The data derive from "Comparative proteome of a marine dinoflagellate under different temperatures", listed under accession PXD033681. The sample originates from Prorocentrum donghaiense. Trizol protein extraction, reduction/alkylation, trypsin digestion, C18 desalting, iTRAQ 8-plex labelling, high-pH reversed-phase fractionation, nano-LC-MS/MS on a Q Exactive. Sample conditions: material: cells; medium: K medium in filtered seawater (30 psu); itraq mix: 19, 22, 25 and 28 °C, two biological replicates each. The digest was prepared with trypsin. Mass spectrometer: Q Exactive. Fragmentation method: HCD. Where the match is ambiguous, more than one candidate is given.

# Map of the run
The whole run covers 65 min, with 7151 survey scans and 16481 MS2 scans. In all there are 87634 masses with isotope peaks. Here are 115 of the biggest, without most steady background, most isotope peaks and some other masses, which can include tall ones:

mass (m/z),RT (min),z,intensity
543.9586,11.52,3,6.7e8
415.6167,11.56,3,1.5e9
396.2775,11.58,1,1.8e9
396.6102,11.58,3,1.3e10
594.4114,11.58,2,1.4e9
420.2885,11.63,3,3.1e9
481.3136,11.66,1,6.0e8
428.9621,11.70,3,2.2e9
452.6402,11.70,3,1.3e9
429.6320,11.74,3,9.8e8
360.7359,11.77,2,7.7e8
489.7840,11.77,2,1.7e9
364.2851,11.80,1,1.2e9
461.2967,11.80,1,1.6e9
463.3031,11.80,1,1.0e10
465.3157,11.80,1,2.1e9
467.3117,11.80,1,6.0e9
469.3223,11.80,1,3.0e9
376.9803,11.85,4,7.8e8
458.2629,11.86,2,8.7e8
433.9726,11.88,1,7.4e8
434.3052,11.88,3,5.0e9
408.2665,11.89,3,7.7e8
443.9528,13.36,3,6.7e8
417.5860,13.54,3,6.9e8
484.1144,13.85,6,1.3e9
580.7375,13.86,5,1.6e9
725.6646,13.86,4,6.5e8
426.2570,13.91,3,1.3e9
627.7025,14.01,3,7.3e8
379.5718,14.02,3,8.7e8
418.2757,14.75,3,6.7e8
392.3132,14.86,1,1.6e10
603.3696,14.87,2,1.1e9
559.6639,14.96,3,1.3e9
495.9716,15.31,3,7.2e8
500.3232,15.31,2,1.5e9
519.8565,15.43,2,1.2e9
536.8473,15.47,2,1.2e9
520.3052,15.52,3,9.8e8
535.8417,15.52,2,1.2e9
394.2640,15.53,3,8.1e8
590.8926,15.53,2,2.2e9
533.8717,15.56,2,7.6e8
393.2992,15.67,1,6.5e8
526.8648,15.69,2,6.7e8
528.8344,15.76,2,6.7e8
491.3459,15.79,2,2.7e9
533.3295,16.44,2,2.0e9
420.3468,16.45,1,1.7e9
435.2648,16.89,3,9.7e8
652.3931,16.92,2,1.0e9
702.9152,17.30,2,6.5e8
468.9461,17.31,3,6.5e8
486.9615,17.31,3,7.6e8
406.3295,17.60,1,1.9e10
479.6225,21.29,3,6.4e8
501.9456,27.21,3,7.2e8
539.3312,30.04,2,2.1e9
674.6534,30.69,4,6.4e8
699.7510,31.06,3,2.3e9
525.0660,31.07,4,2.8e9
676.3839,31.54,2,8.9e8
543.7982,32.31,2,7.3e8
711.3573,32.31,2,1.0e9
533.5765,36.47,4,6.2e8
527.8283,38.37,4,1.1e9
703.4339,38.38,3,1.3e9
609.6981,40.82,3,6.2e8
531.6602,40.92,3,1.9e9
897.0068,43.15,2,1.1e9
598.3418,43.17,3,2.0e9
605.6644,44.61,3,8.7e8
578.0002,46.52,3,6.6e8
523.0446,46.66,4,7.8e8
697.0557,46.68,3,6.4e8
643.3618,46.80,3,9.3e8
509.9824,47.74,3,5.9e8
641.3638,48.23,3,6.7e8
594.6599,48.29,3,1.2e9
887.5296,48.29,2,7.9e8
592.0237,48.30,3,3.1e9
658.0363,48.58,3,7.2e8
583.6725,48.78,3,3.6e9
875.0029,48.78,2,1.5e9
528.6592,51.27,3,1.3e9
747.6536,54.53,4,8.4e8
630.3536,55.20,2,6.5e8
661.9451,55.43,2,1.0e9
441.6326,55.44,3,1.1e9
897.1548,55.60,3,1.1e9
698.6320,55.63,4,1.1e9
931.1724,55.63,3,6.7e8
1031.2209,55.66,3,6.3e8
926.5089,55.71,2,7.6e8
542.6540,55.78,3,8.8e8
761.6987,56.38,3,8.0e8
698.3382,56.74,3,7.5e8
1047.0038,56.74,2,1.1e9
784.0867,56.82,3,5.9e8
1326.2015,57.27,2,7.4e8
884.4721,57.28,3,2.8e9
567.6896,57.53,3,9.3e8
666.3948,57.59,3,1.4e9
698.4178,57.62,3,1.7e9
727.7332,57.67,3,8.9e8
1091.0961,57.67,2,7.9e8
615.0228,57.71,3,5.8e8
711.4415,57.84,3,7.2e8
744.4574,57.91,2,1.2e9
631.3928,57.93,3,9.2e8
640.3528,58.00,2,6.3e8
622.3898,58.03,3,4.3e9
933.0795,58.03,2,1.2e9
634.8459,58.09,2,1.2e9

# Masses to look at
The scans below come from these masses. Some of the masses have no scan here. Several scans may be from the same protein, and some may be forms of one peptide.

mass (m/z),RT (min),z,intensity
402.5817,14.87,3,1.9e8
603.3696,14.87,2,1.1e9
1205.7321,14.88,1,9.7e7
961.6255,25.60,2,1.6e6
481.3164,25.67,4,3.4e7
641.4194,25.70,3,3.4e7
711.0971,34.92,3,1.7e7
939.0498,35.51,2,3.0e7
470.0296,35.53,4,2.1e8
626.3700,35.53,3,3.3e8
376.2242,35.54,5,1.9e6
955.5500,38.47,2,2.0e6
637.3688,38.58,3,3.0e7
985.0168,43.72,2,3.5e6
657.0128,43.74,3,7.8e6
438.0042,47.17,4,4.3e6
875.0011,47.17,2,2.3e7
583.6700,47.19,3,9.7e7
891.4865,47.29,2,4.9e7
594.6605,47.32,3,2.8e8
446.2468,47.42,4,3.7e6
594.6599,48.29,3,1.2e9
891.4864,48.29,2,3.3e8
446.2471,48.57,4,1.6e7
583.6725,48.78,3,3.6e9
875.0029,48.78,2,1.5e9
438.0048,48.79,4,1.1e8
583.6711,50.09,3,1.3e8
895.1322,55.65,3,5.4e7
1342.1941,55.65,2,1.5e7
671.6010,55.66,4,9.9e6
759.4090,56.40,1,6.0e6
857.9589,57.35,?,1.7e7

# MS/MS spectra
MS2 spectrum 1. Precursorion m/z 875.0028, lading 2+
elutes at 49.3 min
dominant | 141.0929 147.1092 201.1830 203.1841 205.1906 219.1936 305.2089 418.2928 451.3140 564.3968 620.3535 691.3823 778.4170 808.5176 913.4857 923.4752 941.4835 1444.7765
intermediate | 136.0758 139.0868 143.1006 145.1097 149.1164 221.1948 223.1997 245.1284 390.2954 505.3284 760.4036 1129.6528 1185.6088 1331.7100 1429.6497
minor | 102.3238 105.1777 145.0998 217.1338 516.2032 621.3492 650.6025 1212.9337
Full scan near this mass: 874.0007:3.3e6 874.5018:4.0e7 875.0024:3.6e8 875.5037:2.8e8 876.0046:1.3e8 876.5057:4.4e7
Interpreted peaks:
451.3140	y1
564.3968	y2
808.5176	y4
1129.6528	y7
1331.7100	y9
418.2928	b1
505.3284	b2
620.3535	b3
691.3823	b4
778.4170	b5
941.4835	b6
1185.6088	b8
760.4036	b5-H2O
923.4752	b6-H2O
390.2954	a1
913.4857	a6
217.1338	int. PF-CO
245.1284	int. PF
136.0758	immonium Y
305.2089	cleaved tag
Top candidate: [iTRAQ8plex]-LSDASYPFLK[iTRAQ8plex] - 99%
Source protein: Peridinin-chlorophyll a-binding protein (PCP, A0A2U8YM09, Prorocentrum donghaiense)

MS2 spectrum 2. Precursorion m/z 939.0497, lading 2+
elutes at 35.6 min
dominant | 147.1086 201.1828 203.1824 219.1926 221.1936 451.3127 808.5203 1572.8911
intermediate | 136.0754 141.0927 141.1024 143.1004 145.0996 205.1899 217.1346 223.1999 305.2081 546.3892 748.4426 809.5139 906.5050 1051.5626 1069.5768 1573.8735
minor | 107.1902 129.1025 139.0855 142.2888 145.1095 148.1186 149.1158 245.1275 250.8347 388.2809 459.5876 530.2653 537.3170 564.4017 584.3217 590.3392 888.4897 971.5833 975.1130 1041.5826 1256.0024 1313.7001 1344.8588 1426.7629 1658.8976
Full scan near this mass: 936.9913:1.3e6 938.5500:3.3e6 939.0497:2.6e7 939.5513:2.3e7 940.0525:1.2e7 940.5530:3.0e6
Relative to scan 1, the neutral mass is about 128.09 Da heavier. Recurring here: that scan's y1, y2 and y4. Moved by the same mass: that scan's b1 to 546.3892 (b2 here), b3 to 748.4426 (b4 here), b5 to 906.5050 (b6 here), b6 to 1069.5768 (b7 here), b8 to 1313.7001 (b9 here).
Interpreted peaks:
451.3127	y1
564.4017	y2
808.5203	y4
971.5833	y5
546.3892	b2
748.4426	b4
906.5050	b6
1069.5768	b7
1313.7001	b9
1426.7629	b10
1041.5826	y6-NH3
888.4897	b6-H2O
1051.5626	b7-H2O
136.0754	immonium Y
Top candidate: K[iTRAQ8plex]LSDASYPFLK[iTRAQ8plex] - 60%; or [iTRAQ8plex]-KLSDASYPFLK[iTRAQ8plex] - 20%
These differ only in where the modification sits.
Source protein: Peridinin-chlorophyll a-binding protein (PCP, A0A2U8YM09, Prorocentrum donghaiense), if the peptide is right

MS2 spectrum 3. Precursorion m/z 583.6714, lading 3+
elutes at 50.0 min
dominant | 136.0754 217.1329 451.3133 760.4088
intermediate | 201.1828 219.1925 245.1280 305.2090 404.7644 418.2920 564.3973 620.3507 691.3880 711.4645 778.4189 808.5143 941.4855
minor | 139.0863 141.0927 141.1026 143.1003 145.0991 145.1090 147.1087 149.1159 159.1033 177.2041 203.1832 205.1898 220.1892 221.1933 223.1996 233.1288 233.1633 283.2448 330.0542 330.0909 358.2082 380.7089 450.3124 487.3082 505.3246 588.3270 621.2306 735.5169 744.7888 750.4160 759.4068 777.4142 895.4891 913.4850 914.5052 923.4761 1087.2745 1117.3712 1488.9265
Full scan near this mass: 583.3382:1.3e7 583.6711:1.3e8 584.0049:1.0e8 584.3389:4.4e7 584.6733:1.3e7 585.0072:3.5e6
Same neutral mass as scan 1, in a different charge state. Recurring here: scan 1's b2, b3, b4, b5, b6, y1, y2 and y4.
Interpreted peaks:
451.3133	y1
564.3973	y2
711.4645	y3
808.5143	y4
404.7644	y4^2
418.2920	b1
505.3246	b2
620.3507	b3
691.3880	b4
778.4189	b5
941.4855	b6
760.4088	b5-H2O
923.4761	b6-H2O
913.4850	a6
217.1329	int. PF-CO
245.1280	int. PF
358.2082	int. PFL
136.0754	immonium Y
305.2090	cleaved tag
Top candidate: [iTRAQ8plex]-LSDASYPFLK[iTRAQ8plex] - 99%
Source protein: Peridinin-chlorophyll a-binding protein (PCP, A0A2U8YM09, Prorocentrum donghaiense)

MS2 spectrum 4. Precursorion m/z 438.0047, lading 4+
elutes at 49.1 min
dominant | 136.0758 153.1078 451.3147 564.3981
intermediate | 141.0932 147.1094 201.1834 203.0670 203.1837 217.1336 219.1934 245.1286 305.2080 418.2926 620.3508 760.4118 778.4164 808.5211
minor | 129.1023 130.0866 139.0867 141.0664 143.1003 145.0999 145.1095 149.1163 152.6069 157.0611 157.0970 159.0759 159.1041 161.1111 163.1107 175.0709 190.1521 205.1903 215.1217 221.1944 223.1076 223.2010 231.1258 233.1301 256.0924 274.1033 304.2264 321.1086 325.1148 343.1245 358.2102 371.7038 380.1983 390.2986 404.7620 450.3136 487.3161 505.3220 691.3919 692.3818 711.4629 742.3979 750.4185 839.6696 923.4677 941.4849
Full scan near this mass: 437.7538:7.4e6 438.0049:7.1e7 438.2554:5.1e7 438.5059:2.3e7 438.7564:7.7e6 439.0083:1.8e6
Same neutral mass as scan 1, in a different charge state and at about the same time. The peaks in common include scan 1's b2, b3, b4, b5, b6, y1, y2 and y4.
Interpreted peaks:
451.3147	y1
564.3981	y2
711.4629	y3
808.5211	y4
404.7620	y4^2
418.2926	b1
505.3220	b2
620.3508	b3
691.3919	b4
778.4164	b5
941.4849	b6
487.3161	b2-H2O
760.4118	b5-H2O
923.4677	b6-H2O
390.2986	a1
141.0664	int. AS-H2O
159.0759	int. AS
217.1336	int. PF-CO
245.1286	int. PF
256.0924	int. SDA-H2O
274.1033	int. SDA
358.2102	int. PFL
136.0758	immonium Y
305.2080	cleaved tag
Top candidate: [iTRAQ8plex]-LSDASYPFLK[iTRAQ8plex] - 99%
Source protein: Peridinin-chlorophyll a-binding protein (PCP, A0A2U8YM09, Prorocentrum donghaiense)

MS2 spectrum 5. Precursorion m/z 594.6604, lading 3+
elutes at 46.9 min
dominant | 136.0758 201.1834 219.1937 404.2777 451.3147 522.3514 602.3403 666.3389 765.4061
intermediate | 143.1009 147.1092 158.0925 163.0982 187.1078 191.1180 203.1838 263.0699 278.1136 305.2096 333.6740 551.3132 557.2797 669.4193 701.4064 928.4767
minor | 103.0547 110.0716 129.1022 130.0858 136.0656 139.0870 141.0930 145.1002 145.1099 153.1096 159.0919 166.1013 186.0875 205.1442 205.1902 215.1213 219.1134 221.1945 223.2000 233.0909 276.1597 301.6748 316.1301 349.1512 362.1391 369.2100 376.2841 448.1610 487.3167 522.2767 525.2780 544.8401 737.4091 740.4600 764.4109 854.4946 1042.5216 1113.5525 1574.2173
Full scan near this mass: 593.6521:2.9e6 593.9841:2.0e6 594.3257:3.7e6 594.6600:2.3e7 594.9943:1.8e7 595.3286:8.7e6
Interpreted peaks:
451.3147	y1
522.3514	y2
669.4193	y3
740.4600	y4
854.4946	y5
404.2777	b1
551.3132	b2
666.3389	b3
765.4061	b4
928.4767	b5
1113.5525	b7
487.3167	b2-CH4SO
602.3403	b3-CH4SO
701.4064	b4-CH4SO
376.2841	a1
737.4091	a4
158.0925	int. NA-CO
186.0875	int. NA
191.1180	int. AF-CO
219.1134	int. AF
263.0699	int. M[Oxidation]D
278.1136	int. YN
349.1512	int. YNA
136.0758	immonium Y
305.2096	cleaved tag
Top candidate: [iTRAQ8plex]-VM[Oxidation]DVYNAFAK[iTRAQ8plex] - 99%
Source protein: Peridinin-chlorophyll a-binding protein (PCP, A0A2U8YM09, Prorocentrum donghaiense)

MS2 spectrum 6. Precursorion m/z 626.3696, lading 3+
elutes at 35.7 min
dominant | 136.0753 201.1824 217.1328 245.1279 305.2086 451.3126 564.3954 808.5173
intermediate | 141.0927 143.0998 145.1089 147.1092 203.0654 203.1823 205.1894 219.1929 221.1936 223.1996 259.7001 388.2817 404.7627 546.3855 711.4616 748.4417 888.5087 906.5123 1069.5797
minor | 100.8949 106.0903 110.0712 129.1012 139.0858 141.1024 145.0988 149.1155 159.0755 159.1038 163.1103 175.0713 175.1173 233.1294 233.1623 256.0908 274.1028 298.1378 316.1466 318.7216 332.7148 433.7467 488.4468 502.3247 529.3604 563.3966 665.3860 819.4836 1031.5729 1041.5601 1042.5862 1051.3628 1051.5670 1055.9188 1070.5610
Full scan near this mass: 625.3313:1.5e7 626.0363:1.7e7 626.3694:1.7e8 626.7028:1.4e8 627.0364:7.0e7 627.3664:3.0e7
Against scan 3, this peptide measures about 128.09 Da heavier. Recurring here: scan 3's y1, y2, y3, y4 and y4^2. Shifted by that mass: that scan's b1 to 546.3855 (b2 here), b3 to 748.4417 (b4 here), b4 to 819.4836 (b5 here), b5 to 906.5123 (b6 here), b6 to 1069.5797 (b7 here).
Interpreted peaks:
451.3126	y1
564.3954	y2
711.4616	y3
808.5173	y4
404.7627	y4^2
546.3855	b2
748.4417	b4
819.4836	b5
906.5123	b6
1069.5797	b7
529.3604	b2-NH3
888.5087	b6-H2O
1051.5670	b7-H2O
159.0755	int. AS
175.0713	int. SD-CO
203.0654	int. SD
217.1328	int. PF-CO
245.1279	int. PF
256.0908	int. SDA-H2O
274.1028	int. SDA
298.1378	int. LSD-H2O
316.1466	int. LSD
136.0753	immonium Y
305.2086	cleaved tag
Top candidate: K[iTRAQ8plex]LSDASYPFLK[iTRAQ8plex] - 80%; or [iTRAQ8plex]-KLSDASYPFLK[iTRAQ8plex] - 15%
These differ only in where the modification sits.
Source protein: Peridinin-chlorophyll a-binding protein (PCP, A0A2U8YM09, Prorocentrum donghaiense)

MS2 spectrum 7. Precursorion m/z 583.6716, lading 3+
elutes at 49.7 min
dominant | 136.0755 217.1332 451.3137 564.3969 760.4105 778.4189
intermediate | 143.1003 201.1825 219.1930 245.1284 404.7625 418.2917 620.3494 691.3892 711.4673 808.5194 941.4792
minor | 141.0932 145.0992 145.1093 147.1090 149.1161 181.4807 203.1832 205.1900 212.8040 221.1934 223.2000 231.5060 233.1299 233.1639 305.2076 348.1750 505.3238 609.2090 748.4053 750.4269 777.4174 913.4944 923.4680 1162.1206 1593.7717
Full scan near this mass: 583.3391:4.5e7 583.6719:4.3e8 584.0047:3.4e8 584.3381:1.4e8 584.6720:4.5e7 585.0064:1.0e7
Same precursor as scan 3 and at about the same time. Recurring here: that scan's b4, b5, b6, y1, y2, y3, y4 and y4^2.
Interpreted peaks:
451.3137	y1
564.3969	y2
711.4673	y3
808.5194	y4
404.7625	y4^2
418.2917	b1
505.3238	b2
620.3494	b3
691.3892	b4
778.4189	b5
941.4792	b6
760.4105	b5-H2O
923.4680	b6-H2O
750.4269	a5
217.1332	int. PF-CO
245.1284	int. PF
136.0755	immonium Y
305.2076	cleaved tag
Top candidate: [iTRAQ8plex]-LSDASYPFLK[iTRAQ8plex] - 99%
Source protein: Peridinin-chlorophyll a-binding protein (PCP, A0A2U8YM09, Prorocentrum donghaiense)

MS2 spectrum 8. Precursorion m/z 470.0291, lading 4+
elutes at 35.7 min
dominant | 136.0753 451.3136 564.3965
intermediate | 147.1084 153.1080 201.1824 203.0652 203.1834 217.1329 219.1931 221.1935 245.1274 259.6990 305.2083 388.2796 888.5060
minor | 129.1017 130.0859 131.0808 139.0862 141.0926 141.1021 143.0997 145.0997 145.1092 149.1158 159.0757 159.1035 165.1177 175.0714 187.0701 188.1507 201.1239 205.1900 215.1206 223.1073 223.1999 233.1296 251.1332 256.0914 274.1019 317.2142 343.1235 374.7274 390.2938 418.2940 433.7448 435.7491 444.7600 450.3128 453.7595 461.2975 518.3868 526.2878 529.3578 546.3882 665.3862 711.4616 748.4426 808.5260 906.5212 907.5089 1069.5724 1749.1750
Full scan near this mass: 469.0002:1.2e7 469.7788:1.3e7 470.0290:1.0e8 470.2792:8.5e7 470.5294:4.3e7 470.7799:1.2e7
Relative to scan 7, the neutral mass is about 128.09 Da heavier. The peaks in common include scan 7's y1, y2, y3 and y4. Shifted by that mass: scan 7's b1 to 546.3882 (b2 here), b3 to 748.4426 (b4 here), b5 to 906.5212 (b6 here), b6 to 1069.5724 (b7 here).
Interpreted peaks:
451.3136	y1
564.3965	y2
711.4616	y3
808.5260	y4
546.3882	b2
317.2142	b3^2
748.4426	b4
374.7274	b4^2
906.5212	b6
453.7595	b6^2
1069.5724	b7
529.3578	b2-NH3
888.5060	b6-H2O
444.7600	b6-H2O^2
526.2878	b7-H2O^2
518.3868	a2
131.0808	int. AS-CO
159.0757	int. AS
175.0714	int. SD-CO
187.0701	int. DA
203.0652	int. SD
217.1329	int. PF-CO
245.1274	int. PF
256.0914	int. SDA-H2O
274.1019	int. SDA
136.0753	immonium Y
305.2083	cleaved tag
Top candidate: K[iTRAQ8plex]LSDASYPFLK[iTRAQ8plex] - 70%; or [iTRAQ8plex]-KLSDASYPFLK[iTRAQ8plex] - 30%
These differ only in where the modification sits.
Source protein: Peridinin-chlorophyll a-binding protein (PCP, A0A2U8YM09, Prorocentrum donghaiense)

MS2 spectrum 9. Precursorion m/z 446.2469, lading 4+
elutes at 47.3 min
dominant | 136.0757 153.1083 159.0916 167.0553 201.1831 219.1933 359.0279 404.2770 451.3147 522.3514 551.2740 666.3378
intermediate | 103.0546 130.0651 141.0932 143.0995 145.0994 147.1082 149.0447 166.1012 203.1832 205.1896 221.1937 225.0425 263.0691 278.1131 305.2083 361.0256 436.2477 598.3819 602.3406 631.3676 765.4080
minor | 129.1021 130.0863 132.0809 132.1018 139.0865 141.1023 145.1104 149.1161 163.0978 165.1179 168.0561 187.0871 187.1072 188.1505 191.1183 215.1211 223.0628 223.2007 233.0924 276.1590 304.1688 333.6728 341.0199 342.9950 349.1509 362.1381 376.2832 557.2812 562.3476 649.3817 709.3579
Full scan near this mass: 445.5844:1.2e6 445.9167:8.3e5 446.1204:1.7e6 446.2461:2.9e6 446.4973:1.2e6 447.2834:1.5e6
The same neutral mass as scan 5, in a different charge state and at about the same time. Recurring here: that scan's b1, b3, b4, y1 and y2.
Interpreted peaks:
451.3147	y1
522.3514	y2
404.2770	b1
666.3378	b3
765.4080	b4
602.3406	b3-CH4SO
376.2832	a1
349.1509	int. YNA
362.1381	int. M[Oxidation]DV
136.0757	immonium Y
305.2083	cleaved tag
Top candidate: [iTRAQ8plex]-VM[Oxidation]DVYNAFAK[iTRAQ8plex] - 99%
Source protein: Peridinin-chlorophyll a-binding protein (PCP, A0A2U8YM09, Prorocentrum donghaiense)

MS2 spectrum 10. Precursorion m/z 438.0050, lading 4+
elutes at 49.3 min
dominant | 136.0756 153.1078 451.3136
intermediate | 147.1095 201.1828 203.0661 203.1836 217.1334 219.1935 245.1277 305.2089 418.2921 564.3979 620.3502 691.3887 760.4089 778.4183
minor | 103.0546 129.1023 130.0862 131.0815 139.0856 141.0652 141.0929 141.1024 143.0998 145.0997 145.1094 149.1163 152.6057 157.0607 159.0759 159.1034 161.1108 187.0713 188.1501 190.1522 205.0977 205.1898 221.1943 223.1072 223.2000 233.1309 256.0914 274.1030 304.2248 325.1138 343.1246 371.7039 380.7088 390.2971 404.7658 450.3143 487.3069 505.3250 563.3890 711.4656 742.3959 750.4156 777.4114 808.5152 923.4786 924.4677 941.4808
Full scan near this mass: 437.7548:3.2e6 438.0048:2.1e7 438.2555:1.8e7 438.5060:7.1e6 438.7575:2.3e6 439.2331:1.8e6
Same neutral mass as scan 1, at another charge and at about the same time. Recurring here: that scan's b2, b3, b4, b5, b6, y1, y2 and y4.
Interpreted peaks:
451.3136	y1
564.3979	y2
711.4656	y3
808.5152	y4
404.7658	y4^2
418.2921	b1
505.3250	b2
620.3502	b3
691.3887	b4
778.4183	b5
941.4808	b6
760.4089	b5-H2O
923.4786	b6-H2O
390.2971	a1
131.0815	int. AS-CO
141.0652	int. AS-H2O
159.0759	int. AS
187.0713	int. DA
203.0661	int. SD
217.1334	int. PF-CO
245.1277	int. PF
256.0914	int. SDA-H2O
274.1030	int. SDA
136.0756	immonium Y
305.2089	cleaved tag
Top candidate: [iTRAQ8plex]-LSDASYPFLK[iTRAQ8plex] - 99%
Source protein: Peridinin-chlorophyll a-binding protein (PCP, A0A2U8YM09, Prorocentrum donghaiense)

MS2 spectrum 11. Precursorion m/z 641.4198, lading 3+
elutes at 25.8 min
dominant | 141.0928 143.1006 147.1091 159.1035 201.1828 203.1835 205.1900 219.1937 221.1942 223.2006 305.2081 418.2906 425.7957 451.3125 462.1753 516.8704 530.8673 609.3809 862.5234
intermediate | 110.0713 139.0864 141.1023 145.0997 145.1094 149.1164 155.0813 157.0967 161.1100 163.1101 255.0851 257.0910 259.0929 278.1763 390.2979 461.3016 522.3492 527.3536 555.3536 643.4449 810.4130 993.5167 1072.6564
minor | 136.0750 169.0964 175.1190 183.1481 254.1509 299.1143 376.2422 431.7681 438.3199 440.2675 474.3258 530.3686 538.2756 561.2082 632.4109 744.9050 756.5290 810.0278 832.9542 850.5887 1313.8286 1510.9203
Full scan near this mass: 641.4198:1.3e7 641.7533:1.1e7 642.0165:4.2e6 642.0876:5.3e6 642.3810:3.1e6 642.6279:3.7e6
Interpreted peaks:
451.3125	y1
522.3492	y2
609.3809	y3
862.5234	y6
431.7681	y6^2
1072.6564	y8
418.2906	b1
850.5887	b2
425.7957	b2^2
474.3258	b3^2
530.8673	b4^2
390.2979	a1
305.2081	cleaved tag
Top candidate: [iTRAQ8plex]-IK[iTRAQ8plex]PLPGVSAK[iTRAQ8plex] - 99%
Source protein: Peridinin-chlorophyll a-binding protein (PCP, A0A2U8YM09, Prorocentrum donghaiense)

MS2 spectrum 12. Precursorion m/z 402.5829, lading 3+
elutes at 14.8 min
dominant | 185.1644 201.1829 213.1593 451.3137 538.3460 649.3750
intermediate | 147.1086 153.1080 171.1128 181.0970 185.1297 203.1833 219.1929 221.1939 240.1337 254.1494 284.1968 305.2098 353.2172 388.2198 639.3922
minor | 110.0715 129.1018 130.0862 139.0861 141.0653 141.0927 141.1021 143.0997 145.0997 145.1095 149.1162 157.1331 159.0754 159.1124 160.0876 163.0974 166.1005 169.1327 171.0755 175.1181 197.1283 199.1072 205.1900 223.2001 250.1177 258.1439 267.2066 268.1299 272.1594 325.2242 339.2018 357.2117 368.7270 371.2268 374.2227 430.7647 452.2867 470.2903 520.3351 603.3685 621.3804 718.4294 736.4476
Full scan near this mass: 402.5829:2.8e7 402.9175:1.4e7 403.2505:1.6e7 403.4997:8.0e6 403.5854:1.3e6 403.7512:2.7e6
Interpreted peaks:
451.3137	y1
538.3460	y2
639.3922	y3
736.4476	y4
368.7270	y4^2
213.1593	b2
284.1968	b3
371.2268	b4
470.2903	b5
520.3351	y2-H2O
621.3804	y3-H2O
718.4294	y4-H2O
353.2172	b4-H2O
452.2867	b5-H2O
185.1644	a2
603.3685	prec^2
141.0653	int. AS-H2O
159.0754	int. AS
169.1327	int. VP-CO
171.1128	int. PT-CO
181.0970	int. PT-H2O
197.1283	int. VP
199.1072	int. PT
240.1337	int. ASV-H2O
254.1494	int. IAS-H2O
258.1439	int. ASV
272.1594	int. IAS
305.2098	cleaved tag
Top candidate: VIASVPTSK[iTRAQ8plex] - 99%
Source protein: Peridinin-chlorophyll a-binding protein (PCP, A0A2U8YM09, Prorocentrum donghaiense)

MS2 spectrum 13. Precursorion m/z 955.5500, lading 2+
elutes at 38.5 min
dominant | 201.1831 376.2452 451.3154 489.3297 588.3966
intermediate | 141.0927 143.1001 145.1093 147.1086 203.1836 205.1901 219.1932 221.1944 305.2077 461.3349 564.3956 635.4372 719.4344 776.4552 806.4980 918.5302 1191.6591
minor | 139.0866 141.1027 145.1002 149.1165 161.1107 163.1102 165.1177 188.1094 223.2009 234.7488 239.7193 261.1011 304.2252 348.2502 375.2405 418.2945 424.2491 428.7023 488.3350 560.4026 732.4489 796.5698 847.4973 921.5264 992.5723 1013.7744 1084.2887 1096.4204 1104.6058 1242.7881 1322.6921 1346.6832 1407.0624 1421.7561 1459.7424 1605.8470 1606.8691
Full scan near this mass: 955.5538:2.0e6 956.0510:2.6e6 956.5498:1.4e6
Interpreted peaks:
451.3154	y1
564.3956	y2
635.4372	y3
806.4980	y5
921.5264	y6
992.5723	y7
1191.6591	y10
1322.6921	y11
1421.7561	y12
376.2452	b1
489.3297	b2
588.3966	b3
719.4344	b4
776.4552	b5
847.4973	b6
918.5302	b7
1104.6058	b9
1346.6832	b12
732.4489	y4-NH3
348.2502	a1
461.3349	a2
560.4026	a3
305.2077	cleaved tag
Top candidate: [iTRAQ8plex]-AIVMGAAADGNALK[iTRAQ8plex] - 99%
Source protein: Peridinin-chlorophyll a-binding protein (PCP, A0A2U8YM09, Prorocentrum donghaiense)

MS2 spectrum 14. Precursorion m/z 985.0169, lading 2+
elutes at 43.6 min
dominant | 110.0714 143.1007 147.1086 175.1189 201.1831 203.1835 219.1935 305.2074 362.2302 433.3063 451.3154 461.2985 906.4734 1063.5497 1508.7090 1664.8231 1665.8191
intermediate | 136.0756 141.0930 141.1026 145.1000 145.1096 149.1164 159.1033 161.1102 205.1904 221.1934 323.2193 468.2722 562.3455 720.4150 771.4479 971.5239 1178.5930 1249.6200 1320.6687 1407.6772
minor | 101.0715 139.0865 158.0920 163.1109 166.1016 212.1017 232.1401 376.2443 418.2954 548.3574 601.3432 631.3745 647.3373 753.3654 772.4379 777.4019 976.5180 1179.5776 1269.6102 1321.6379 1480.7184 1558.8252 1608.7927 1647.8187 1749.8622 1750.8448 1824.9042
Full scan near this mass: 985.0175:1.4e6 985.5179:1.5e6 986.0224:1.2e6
Interpreted peaks:
175.1189	y1
232.1401	y2
601.3432	y6
771.4479	y8
1063.5497	y10
1178.5930	y11
1249.6200	y12
1320.6687	y13
1407.6772	y14
1508.7090	y15
362.2302	b1
461.2985	b2
562.3455	b3
720.4150	b5
906.4734	b7
1269.6102	b10
158.0920	y1-NH3
631.3745	b4-H2O
433.3063	a2
976.5180	prec-NH3^2
136.0756	immonium Y
Top candidate: [iTRAQ8plex]-GVTSAADYEAVNAALGR - 99%
Source protein: Peridinin-chlorophyll a-binding protein (PCP, A0A2U8YM09, Prorocentrum donghaiense)

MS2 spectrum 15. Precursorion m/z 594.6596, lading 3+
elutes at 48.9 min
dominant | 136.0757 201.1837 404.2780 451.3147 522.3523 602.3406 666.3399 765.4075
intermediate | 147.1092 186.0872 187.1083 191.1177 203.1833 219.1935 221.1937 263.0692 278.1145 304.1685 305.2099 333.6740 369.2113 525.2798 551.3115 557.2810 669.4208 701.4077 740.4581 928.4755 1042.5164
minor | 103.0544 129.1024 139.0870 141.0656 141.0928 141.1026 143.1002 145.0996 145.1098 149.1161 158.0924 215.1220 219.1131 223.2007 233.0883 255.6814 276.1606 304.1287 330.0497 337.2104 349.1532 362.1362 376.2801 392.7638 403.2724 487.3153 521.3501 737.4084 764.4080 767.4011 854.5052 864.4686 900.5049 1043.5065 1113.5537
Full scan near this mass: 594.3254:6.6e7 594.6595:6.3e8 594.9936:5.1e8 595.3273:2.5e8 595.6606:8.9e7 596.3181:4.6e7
The same neutral mass as scan 9, in a different charge state, but 2 min later. Shared peaks include scan 9's b1, b3, b4, y1 and y2.
Interpreted peaks:
451.3147	y1
522.3523	y2
669.4208	y3
740.4581	y4
854.5052	y5
404.2780	b1
551.3115	b2
666.3399	b3
765.4075	b4
928.4755	b5
1042.5164	b6
1113.5537	b7
487.3153	b2-CH4SO
602.3406	b3-CH4SO
701.4077	b4-CH4SO
864.4686	b5-CH4SO
376.2801	a1
737.4084	a4
158.0924	int. NA-CO
186.0872	int. NA
191.1177	int. AF-CO
219.1131	int. AF
263.0692	int. M[Oxidation]D
278.1145	int. YN
362.1362	int. M[Oxidation]DV
136.0757	immonium Y
305.2099	cleaved tag
Top candidate: [iTRAQ8plex]-VM[Oxidation]DVYNAFAK[iTRAQ8plex] - 99%
Source protein: Peridinin-chlorophyll a-binding protein (PCP, A0A2U8YM09, Prorocentrum donghaiense)

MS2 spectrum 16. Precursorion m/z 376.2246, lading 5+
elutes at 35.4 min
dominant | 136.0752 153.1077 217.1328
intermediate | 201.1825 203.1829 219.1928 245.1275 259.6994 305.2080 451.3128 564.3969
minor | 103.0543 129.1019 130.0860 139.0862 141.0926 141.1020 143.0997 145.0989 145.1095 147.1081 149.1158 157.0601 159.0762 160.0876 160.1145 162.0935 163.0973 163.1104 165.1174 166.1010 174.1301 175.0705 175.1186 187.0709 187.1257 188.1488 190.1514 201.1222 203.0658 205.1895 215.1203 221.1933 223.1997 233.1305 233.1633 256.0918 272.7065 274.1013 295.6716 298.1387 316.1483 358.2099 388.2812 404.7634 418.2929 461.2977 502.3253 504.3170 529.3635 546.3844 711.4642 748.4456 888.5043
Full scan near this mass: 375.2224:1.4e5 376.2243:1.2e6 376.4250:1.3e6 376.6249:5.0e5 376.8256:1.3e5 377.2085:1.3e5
Compared with scan 7, the neutral mass is about 128.09 Da heavier. Shared peaks include that scan's y1, y2, y3 and y4^2. Shifted by that mass: that scan's b1 to 546.3844 (b2 here), b3 to 748.4456 (b4 here).
Interpreted peaks:
451.3128	y1
564.3969	y2
711.4642	y3
404.7634	y4^2
546.3844	b2
748.4456	b4
529.3635	b2-NH3
888.5043	b6-H2O
256.0918	int. SDA-H2O
274.1013	int. SDA
298.1387	int. LSD-H2O
316.1483	int. LSD
358.2099	int. PFL
136.0752	immonium Y
305.2080	cleaved tag
Top candidate: K[iTRAQ8plex]LSDASYPFLK[iTRAQ8plex] - 50%; or [iTRAQ8plex]-KLSDASYPFLK[iTRAQ8plex] - 30%
These differ only in where the modification sits.
Source protein: Peridinin-chlorophyll a-binding protein (PCP, A0A2U8YM09, Prorocentrum donghaiense)

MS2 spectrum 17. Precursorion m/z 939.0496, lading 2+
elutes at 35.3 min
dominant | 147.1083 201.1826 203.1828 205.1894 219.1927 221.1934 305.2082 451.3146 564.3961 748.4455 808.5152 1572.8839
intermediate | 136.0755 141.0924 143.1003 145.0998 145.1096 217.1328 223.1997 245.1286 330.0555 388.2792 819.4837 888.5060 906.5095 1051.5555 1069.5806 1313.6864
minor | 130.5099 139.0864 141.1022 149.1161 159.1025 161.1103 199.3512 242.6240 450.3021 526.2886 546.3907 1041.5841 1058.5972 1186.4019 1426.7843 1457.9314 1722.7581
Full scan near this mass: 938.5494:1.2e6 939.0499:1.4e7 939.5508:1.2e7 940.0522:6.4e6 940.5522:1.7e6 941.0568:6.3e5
Relative to scan 7, this peptide measures about 128.09 Da heavier. The peaks in common include scan 7's y1, y2 and y4. Moved by the same mass: that scan's b1 to 546.3907 (b2 here), b3 to 748.4455 (b4 here), b4 to 819.4837 (b5 here), b5 to 906.5095 (b6 here), b6 to 1069.5806 (b7 here).
Interpreted peaks:
451.3146	y1
564.3961	y2
808.5152	y4
1058.5972	y6
546.3907	b2
748.4455	b4
819.4837	b5
906.5095	b6
1069.5806	b7
1313.6864	b9
1426.7843	b10
1041.5841	y6-NH3
888.5060	b6-H2O
1051.5555	b7-H2O
526.2886	b7-H2O^2
136.0755	immonium Y
305.2082	cleaved tag
Top candidate: K[iTRAQ8plex]LSDASYPFLK[iTRAQ8plex] - 60%; or [iTRAQ8plex]-KLSDASYPFLK[iTRAQ8plex] - 30%
These differ only in where the modification sits.
Source protein: Peridinin-chlorophyll a-binding protein (PCP, A0A2U8YM09, Prorocentrum donghaiense)

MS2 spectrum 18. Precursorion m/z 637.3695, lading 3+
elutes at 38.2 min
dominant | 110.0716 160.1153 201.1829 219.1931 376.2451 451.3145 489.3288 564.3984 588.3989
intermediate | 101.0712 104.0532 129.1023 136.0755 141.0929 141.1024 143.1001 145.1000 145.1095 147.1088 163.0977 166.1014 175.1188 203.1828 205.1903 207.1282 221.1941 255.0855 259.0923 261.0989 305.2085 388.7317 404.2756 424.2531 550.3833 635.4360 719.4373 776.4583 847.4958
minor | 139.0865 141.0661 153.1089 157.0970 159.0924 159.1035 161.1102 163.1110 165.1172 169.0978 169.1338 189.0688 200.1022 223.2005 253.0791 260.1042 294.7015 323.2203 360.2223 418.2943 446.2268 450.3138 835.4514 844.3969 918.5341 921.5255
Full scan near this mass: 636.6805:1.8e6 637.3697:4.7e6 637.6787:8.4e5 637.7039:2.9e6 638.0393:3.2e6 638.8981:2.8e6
Same neutral mass as scan 13, at another charge and at about the same time. Recurring here: scan 13's b4, b5, b6, b7, y1, y2, y3 and y6.
Interpreted peaks:
451.3145	y1
564.3984	y2
635.4360	y3
921.5255	y6
376.2451	b1
489.3288	b2
588.3989	b3
719.4373	b4
776.4583	b5
847.4958	b6
918.5341	b7
200.1022	int. GAA
260.1042	int. MGA
104.0532	immonium M
305.2085	cleaved tag
Top candidate: [iTRAQ8plex]-AIVMGAAADGNALK[iTRAQ8plex] - 99%
Source protein: Peridinin-chlorophyll a-binding protein (PCP, A0A2U8YM09, Prorocentrum donghaiense)

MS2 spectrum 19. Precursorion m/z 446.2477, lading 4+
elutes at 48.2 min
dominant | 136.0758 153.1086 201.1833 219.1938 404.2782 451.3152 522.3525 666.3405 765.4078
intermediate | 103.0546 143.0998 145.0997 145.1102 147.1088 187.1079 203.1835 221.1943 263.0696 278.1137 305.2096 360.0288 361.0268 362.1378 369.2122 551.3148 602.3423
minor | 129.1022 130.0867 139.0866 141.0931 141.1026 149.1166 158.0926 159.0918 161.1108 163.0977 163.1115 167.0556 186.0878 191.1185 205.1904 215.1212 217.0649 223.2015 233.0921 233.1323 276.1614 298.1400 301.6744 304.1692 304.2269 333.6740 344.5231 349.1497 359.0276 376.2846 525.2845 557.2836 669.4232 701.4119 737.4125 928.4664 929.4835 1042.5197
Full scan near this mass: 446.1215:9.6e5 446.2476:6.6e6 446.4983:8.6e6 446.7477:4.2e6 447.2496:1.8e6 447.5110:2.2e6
The same neutral mass as scan 5, in a different charge state. Shared peaks include that scan's b1, b2, b3, b4, b5, y1, y2 and y3.
Interpreted peaks:
451.3152	y1
522.3525	y2
669.4232	y3
404.2782	b1
551.3148	b2
666.3405	b3
765.4078	b4
928.4664	b5
1042.5197	b6
602.3423	b3-CH4SO
701.4119	b4-CH4SO
376.2846	a1
737.4125	a4
158.0926	int. NA-CO
186.0878	int. NA
263.0696	int. M[Oxidation]D
278.1137	int. YN
349.1497	int. YNA
362.1378	int. M[Oxidation]DV
136.0758	immonium Y
305.2096	cleaved tag
Top candidate: [iTRAQ8plex]-VM[Oxidation]DVYNAFAK[iTRAQ8plex] - 99%
Source protein: Peridinin-chlorophyll a-binding protein (PCP, A0A2U8YM09, Prorocentrum donghaiense)

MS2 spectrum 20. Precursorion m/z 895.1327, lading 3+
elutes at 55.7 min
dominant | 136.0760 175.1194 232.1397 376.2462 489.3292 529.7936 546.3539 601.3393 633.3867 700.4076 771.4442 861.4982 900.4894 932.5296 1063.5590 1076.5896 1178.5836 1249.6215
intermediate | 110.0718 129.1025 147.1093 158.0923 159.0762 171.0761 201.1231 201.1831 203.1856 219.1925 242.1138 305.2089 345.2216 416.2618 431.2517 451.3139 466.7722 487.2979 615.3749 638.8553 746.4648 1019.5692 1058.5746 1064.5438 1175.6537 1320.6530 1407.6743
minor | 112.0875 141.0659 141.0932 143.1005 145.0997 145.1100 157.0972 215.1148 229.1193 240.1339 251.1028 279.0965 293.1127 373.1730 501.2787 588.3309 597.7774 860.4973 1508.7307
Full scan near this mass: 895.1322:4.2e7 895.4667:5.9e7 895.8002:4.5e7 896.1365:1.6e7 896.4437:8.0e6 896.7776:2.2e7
Relative to scan 14, the neutral mass is about 714.36 Da heavier. Recurring here: scan 14's y6, y8, y10, y11, y12, y13, y14 and y15. Moved by the same mass: scan 14's b1 to 1076.5896 (b9 here), b2 to 1175.6537 (b10 here).
Interpreted peaks:
175.1194	y1
232.1397	y2
345.2216	y3
416.2618	y4
487.2979	y5
601.3393	y6
700.4076	y7
771.4442	y8
900.4894	y9
1063.5590	y10
1178.5836	y11
1249.6215	y12
1320.6530	y13
1407.6743	y14
1508.7307	y15
376.2462	b1
489.3292	b2
546.3539	b3
633.3867	b4
746.4648	b5
861.4982	b6
932.5296	b7
1019.5692	b8
1076.5896	b9
1175.6537	b10
158.0923	y1-NH3
215.1148	y2-NH3
615.3749	b4-H2O
1058.5746	b9-H2O
129.1025	int. GV-CO
141.0659	int. AS-H2O
157.0972	int. GV
159.0762	int. AS
201.1231	int. SI
229.1193	int. ID
251.1028	int. DY-CO
279.0965	int. DY
293.1127	int. YE
373.1730	int. GSID
112.0875	immonium R-NH3
136.0760	immonium Y
Top candidate: [iTRAQ8plex]-AIGSIDASGVTSAADYEAVNAALGR - 99%
Source protein: Peridinin-chlorophyll a-binding protein (PCP, A0A2U8YM09, Prorocentrum donghaiense)

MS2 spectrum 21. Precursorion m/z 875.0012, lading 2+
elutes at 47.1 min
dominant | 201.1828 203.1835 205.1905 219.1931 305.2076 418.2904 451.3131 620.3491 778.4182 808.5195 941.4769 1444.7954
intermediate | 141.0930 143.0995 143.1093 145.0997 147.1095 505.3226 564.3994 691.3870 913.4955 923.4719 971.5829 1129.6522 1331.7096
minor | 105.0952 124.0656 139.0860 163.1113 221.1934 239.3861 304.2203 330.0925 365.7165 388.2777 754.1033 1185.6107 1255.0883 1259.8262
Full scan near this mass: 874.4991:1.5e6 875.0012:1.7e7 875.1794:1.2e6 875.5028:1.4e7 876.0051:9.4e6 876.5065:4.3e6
Same neutral mass as scan 4, at another charge, but 2 min earlier. The peaks in common include that scan's b2, b3, b4, b5, b6, y1, y2 and y4.
Interpreted peaks:
451.3131	y1
564.3994	y2
808.5195	y4
971.5829	y5
1129.6522	y7
1331.7096	y9
418.2904	b1
505.3226	b2
620.3491	b3
691.3870	b4
778.4182	b5
941.4769	b6
1185.6107	b8
923.4719	b6-H2O
305.2076	cleaved tag
Top candidate: [iTRAQ8plex]-LSDASYPFLK[iTRAQ8plex] - 99%
Source protein: Peridinin-chlorophyll a-binding protein (PCP, A0A2U8YM09, Prorocentrum donghaiense)

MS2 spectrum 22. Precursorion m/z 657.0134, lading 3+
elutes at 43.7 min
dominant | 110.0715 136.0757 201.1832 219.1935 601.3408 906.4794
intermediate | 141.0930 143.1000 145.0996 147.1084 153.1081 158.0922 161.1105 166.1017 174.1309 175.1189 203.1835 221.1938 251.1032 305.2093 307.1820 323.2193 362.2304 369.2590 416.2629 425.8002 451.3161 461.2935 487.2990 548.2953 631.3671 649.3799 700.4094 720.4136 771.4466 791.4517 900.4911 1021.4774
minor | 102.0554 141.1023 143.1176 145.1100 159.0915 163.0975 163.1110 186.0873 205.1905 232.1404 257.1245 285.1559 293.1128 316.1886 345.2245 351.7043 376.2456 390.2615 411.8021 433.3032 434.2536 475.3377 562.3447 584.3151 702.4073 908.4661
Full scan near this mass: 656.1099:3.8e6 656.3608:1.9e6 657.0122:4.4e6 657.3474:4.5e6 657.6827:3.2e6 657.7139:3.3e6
Same neutral mass as scan 14, at another charge and at about the same time. The peaks in common include that scan's b2, b3, b5, b7, y1, y2, y6 and y8.
Interpreted peaks:
175.1189	y1
232.1404	y2
345.2245	y3
416.2629	y4
487.2990	y5
601.3408	y6
700.4094	y7
771.4466	y8
900.4911	y9
362.2304	b1
461.2935	b2
562.3447	b3
649.3799	b4
720.4136	b5
791.4517	b6
906.4794	b7
158.0922	y1-NH3
584.3151	y6-NH3
631.3671	b4-H2O
702.4073	b5-H2O
433.3032	a2
186.0873	int. NA
257.1245	int. NAA
285.1559	int. AVN
293.1128	int. YE
102.0554	immonium E
136.0757	immonium Y
Top candidate: [iTRAQ8plex]-GVTSAADYEAVNAALGR - 99%
Source protein: Peridinin-chlorophyll a-binding protein (PCP, A0A2U8YM09, Prorocentrum donghaiense)

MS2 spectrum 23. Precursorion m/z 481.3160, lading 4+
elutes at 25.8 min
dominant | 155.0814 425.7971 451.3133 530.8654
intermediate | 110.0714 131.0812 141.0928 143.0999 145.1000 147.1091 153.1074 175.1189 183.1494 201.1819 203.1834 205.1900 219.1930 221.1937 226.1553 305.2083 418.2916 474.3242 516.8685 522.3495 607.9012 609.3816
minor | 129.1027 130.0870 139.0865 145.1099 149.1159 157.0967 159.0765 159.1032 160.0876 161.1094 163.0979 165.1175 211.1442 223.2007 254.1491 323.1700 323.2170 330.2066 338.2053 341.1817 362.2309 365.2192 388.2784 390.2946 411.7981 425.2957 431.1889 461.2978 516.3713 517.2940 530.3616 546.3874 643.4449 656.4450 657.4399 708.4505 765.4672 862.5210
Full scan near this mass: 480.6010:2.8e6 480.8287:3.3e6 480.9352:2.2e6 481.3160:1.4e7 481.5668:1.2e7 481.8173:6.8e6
Same neutral mass as scan 11, at another charge and at about the same time. Shared peaks include scan 11's b1, b2^2, b3^2, b4^2, y1, y2, y3 and y6.
Interpreted peaks:
451.3133	y1
522.3495	y2
609.3816	y3
708.4505	y4
765.4672	y5
862.5210	y6
418.2916	b1
425.7971	b2^2
474.3242	b3^2
530.8654	b4^2
607.9012	b6^2
657.4399	b7^2
390.2946	a1
131.0812	int. SA-CO
155.0814	int. PG
157.0967	int. GV
159.0765	int. SA
254.1491	int. PGV
305.2083	cleaved tag
Top candidate: [iTRAQ8plex]-IK[iTRAQ8plex]PLPGVSAK[iTRAQ8plex] - 99%
Source protein: Peridinin-chlorophyll a-binding protein (PCP, A0A2U8YM09, Prorocentrum donghaiense)

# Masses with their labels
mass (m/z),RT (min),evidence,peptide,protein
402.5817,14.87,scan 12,VIASVPTSK[iTRAQ8plex],PCP
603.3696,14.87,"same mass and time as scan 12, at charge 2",VIASVPTSK[iTRAQ8plex],PCP
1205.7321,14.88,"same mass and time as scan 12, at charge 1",VIASVPTSK[iTRAQ8plex],PCP
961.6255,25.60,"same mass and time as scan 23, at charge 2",[iTRAQ8plex]-IK[iTRAQ8plex]PLPGVSAK[iTRAQ8plex],PCP
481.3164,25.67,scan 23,[iTRAQ8plex]-IK[iTRAQ8plex]PLPGVSAK[iTRAQ8plex],PCP
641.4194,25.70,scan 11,[iTRAQ8plex]-IK[iTRAQ8plex]PLPGVSAK[iTRAQ8plex],PCP
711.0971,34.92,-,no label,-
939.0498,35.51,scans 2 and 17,K[iTRAQ8plex]LSDASYPFLK[iTRAQ8plex] (uncertain),"PCP, if the peptide is right"
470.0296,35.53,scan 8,K[iTRAQ8plex]LSDASYPFLK[iTRAQ8plex] (site uncertain),PCP
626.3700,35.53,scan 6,K[iTRAQ8plex]LSDASYPFLK[iTRAQ8plex] (site uncertain),PCP
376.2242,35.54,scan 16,K[iTRAQ8plex]LSDASYPFLK[iTRAQ8plex] (site uncertain),PCP
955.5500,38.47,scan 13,[iTRAQ8plex]-AIVMGAAADGNALK[iTRAQ8plex],PCP
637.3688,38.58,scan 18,[iTRAQ8plex]-AIVMGAAADGNALK[iTRAQ8plex],PCP
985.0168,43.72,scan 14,[iTRAQ8plex]-GVTSAADYEAVNAALGR,PCP
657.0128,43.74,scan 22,[iTRAQ8plex]-GVTSAADYEAVNAALGR,PCP
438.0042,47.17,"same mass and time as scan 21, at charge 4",[iTRAQ8plex]-LSDASYPFLK[iTRAQ8plex],PCP
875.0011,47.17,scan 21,[iTRAQ8plex]-LSDASYPFLK[iTRAQ8plex],PCP
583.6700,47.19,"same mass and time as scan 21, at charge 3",[iTRAQ8plex]-LSDASYPFLK[iTRAQ8plex],PCP
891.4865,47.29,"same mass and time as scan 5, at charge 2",[iTRAQ8plex]-VM[Oxidation]DVYNAFAK[iTRAQ8plex],PCP
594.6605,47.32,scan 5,[iTRAQ8plex]-VM[Oxidation]DVYNAFAK[iTRAQ8plex],PCP
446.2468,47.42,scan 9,[iTRAQ8plex]-VM[Oxidation]DVYNAFAK[iTRAQ8plex],PCP
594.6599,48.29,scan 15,[iTRAQ8plex]-VM[Oxidation]DVYNAFAK[iTRAQ8plex],PCP
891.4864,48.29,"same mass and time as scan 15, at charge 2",[iTRAQ8plex]-VM[Oxidation]DVYNAFAK[iTRAQ8plex],PCP
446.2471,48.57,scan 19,[iTRAQ8plex]-VM[Oxidation]DVYNAFAK[iTRAQ8plex],PCP
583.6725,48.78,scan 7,[iTRAQ8plex]-LSDASYPFLK[iTRAQ8plex],PCP
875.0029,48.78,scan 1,[iTRAQ8plex]-LSDASYPFLK[iTRAQ8plex],PCP
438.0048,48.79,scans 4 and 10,[iTRAQ8plex]-LSDASYPFLK[iTRAQ8plex],PCP
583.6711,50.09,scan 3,[iTRAQ8plex]-LSDASYPFLK[iTRAQ8plex],PCP
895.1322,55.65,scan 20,[iTRAQ8plex]-AIGSIDASGVTSAADYEAVNAALGR,PCP
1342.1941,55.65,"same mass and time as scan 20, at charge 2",[iTRAQ8plex]-AIGSIDASGVTSAADYEAVNAALGR,PCP
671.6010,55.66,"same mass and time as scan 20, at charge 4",[iTRAQ8plex]-AIGSIDASGVTSAADYEAVNAALGR,PCP
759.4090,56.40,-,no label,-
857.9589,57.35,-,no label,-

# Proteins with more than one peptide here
- Scans 1, 3, 4, 5, 6, 7, 8, 9, 10, 11, 12, 13, 14, 15, 16, 17, 18, 19, 20, 21, 22 and 23: 8 peptides of Peridinin-chlorophyll a-binding protein (PCP, A0A2U8YM09, Prorocentrum donghaiense). These scans cover residues 225-235, 245-254, 263-276 and 285-328 of its 365 residues. Scan 2 may belong here too.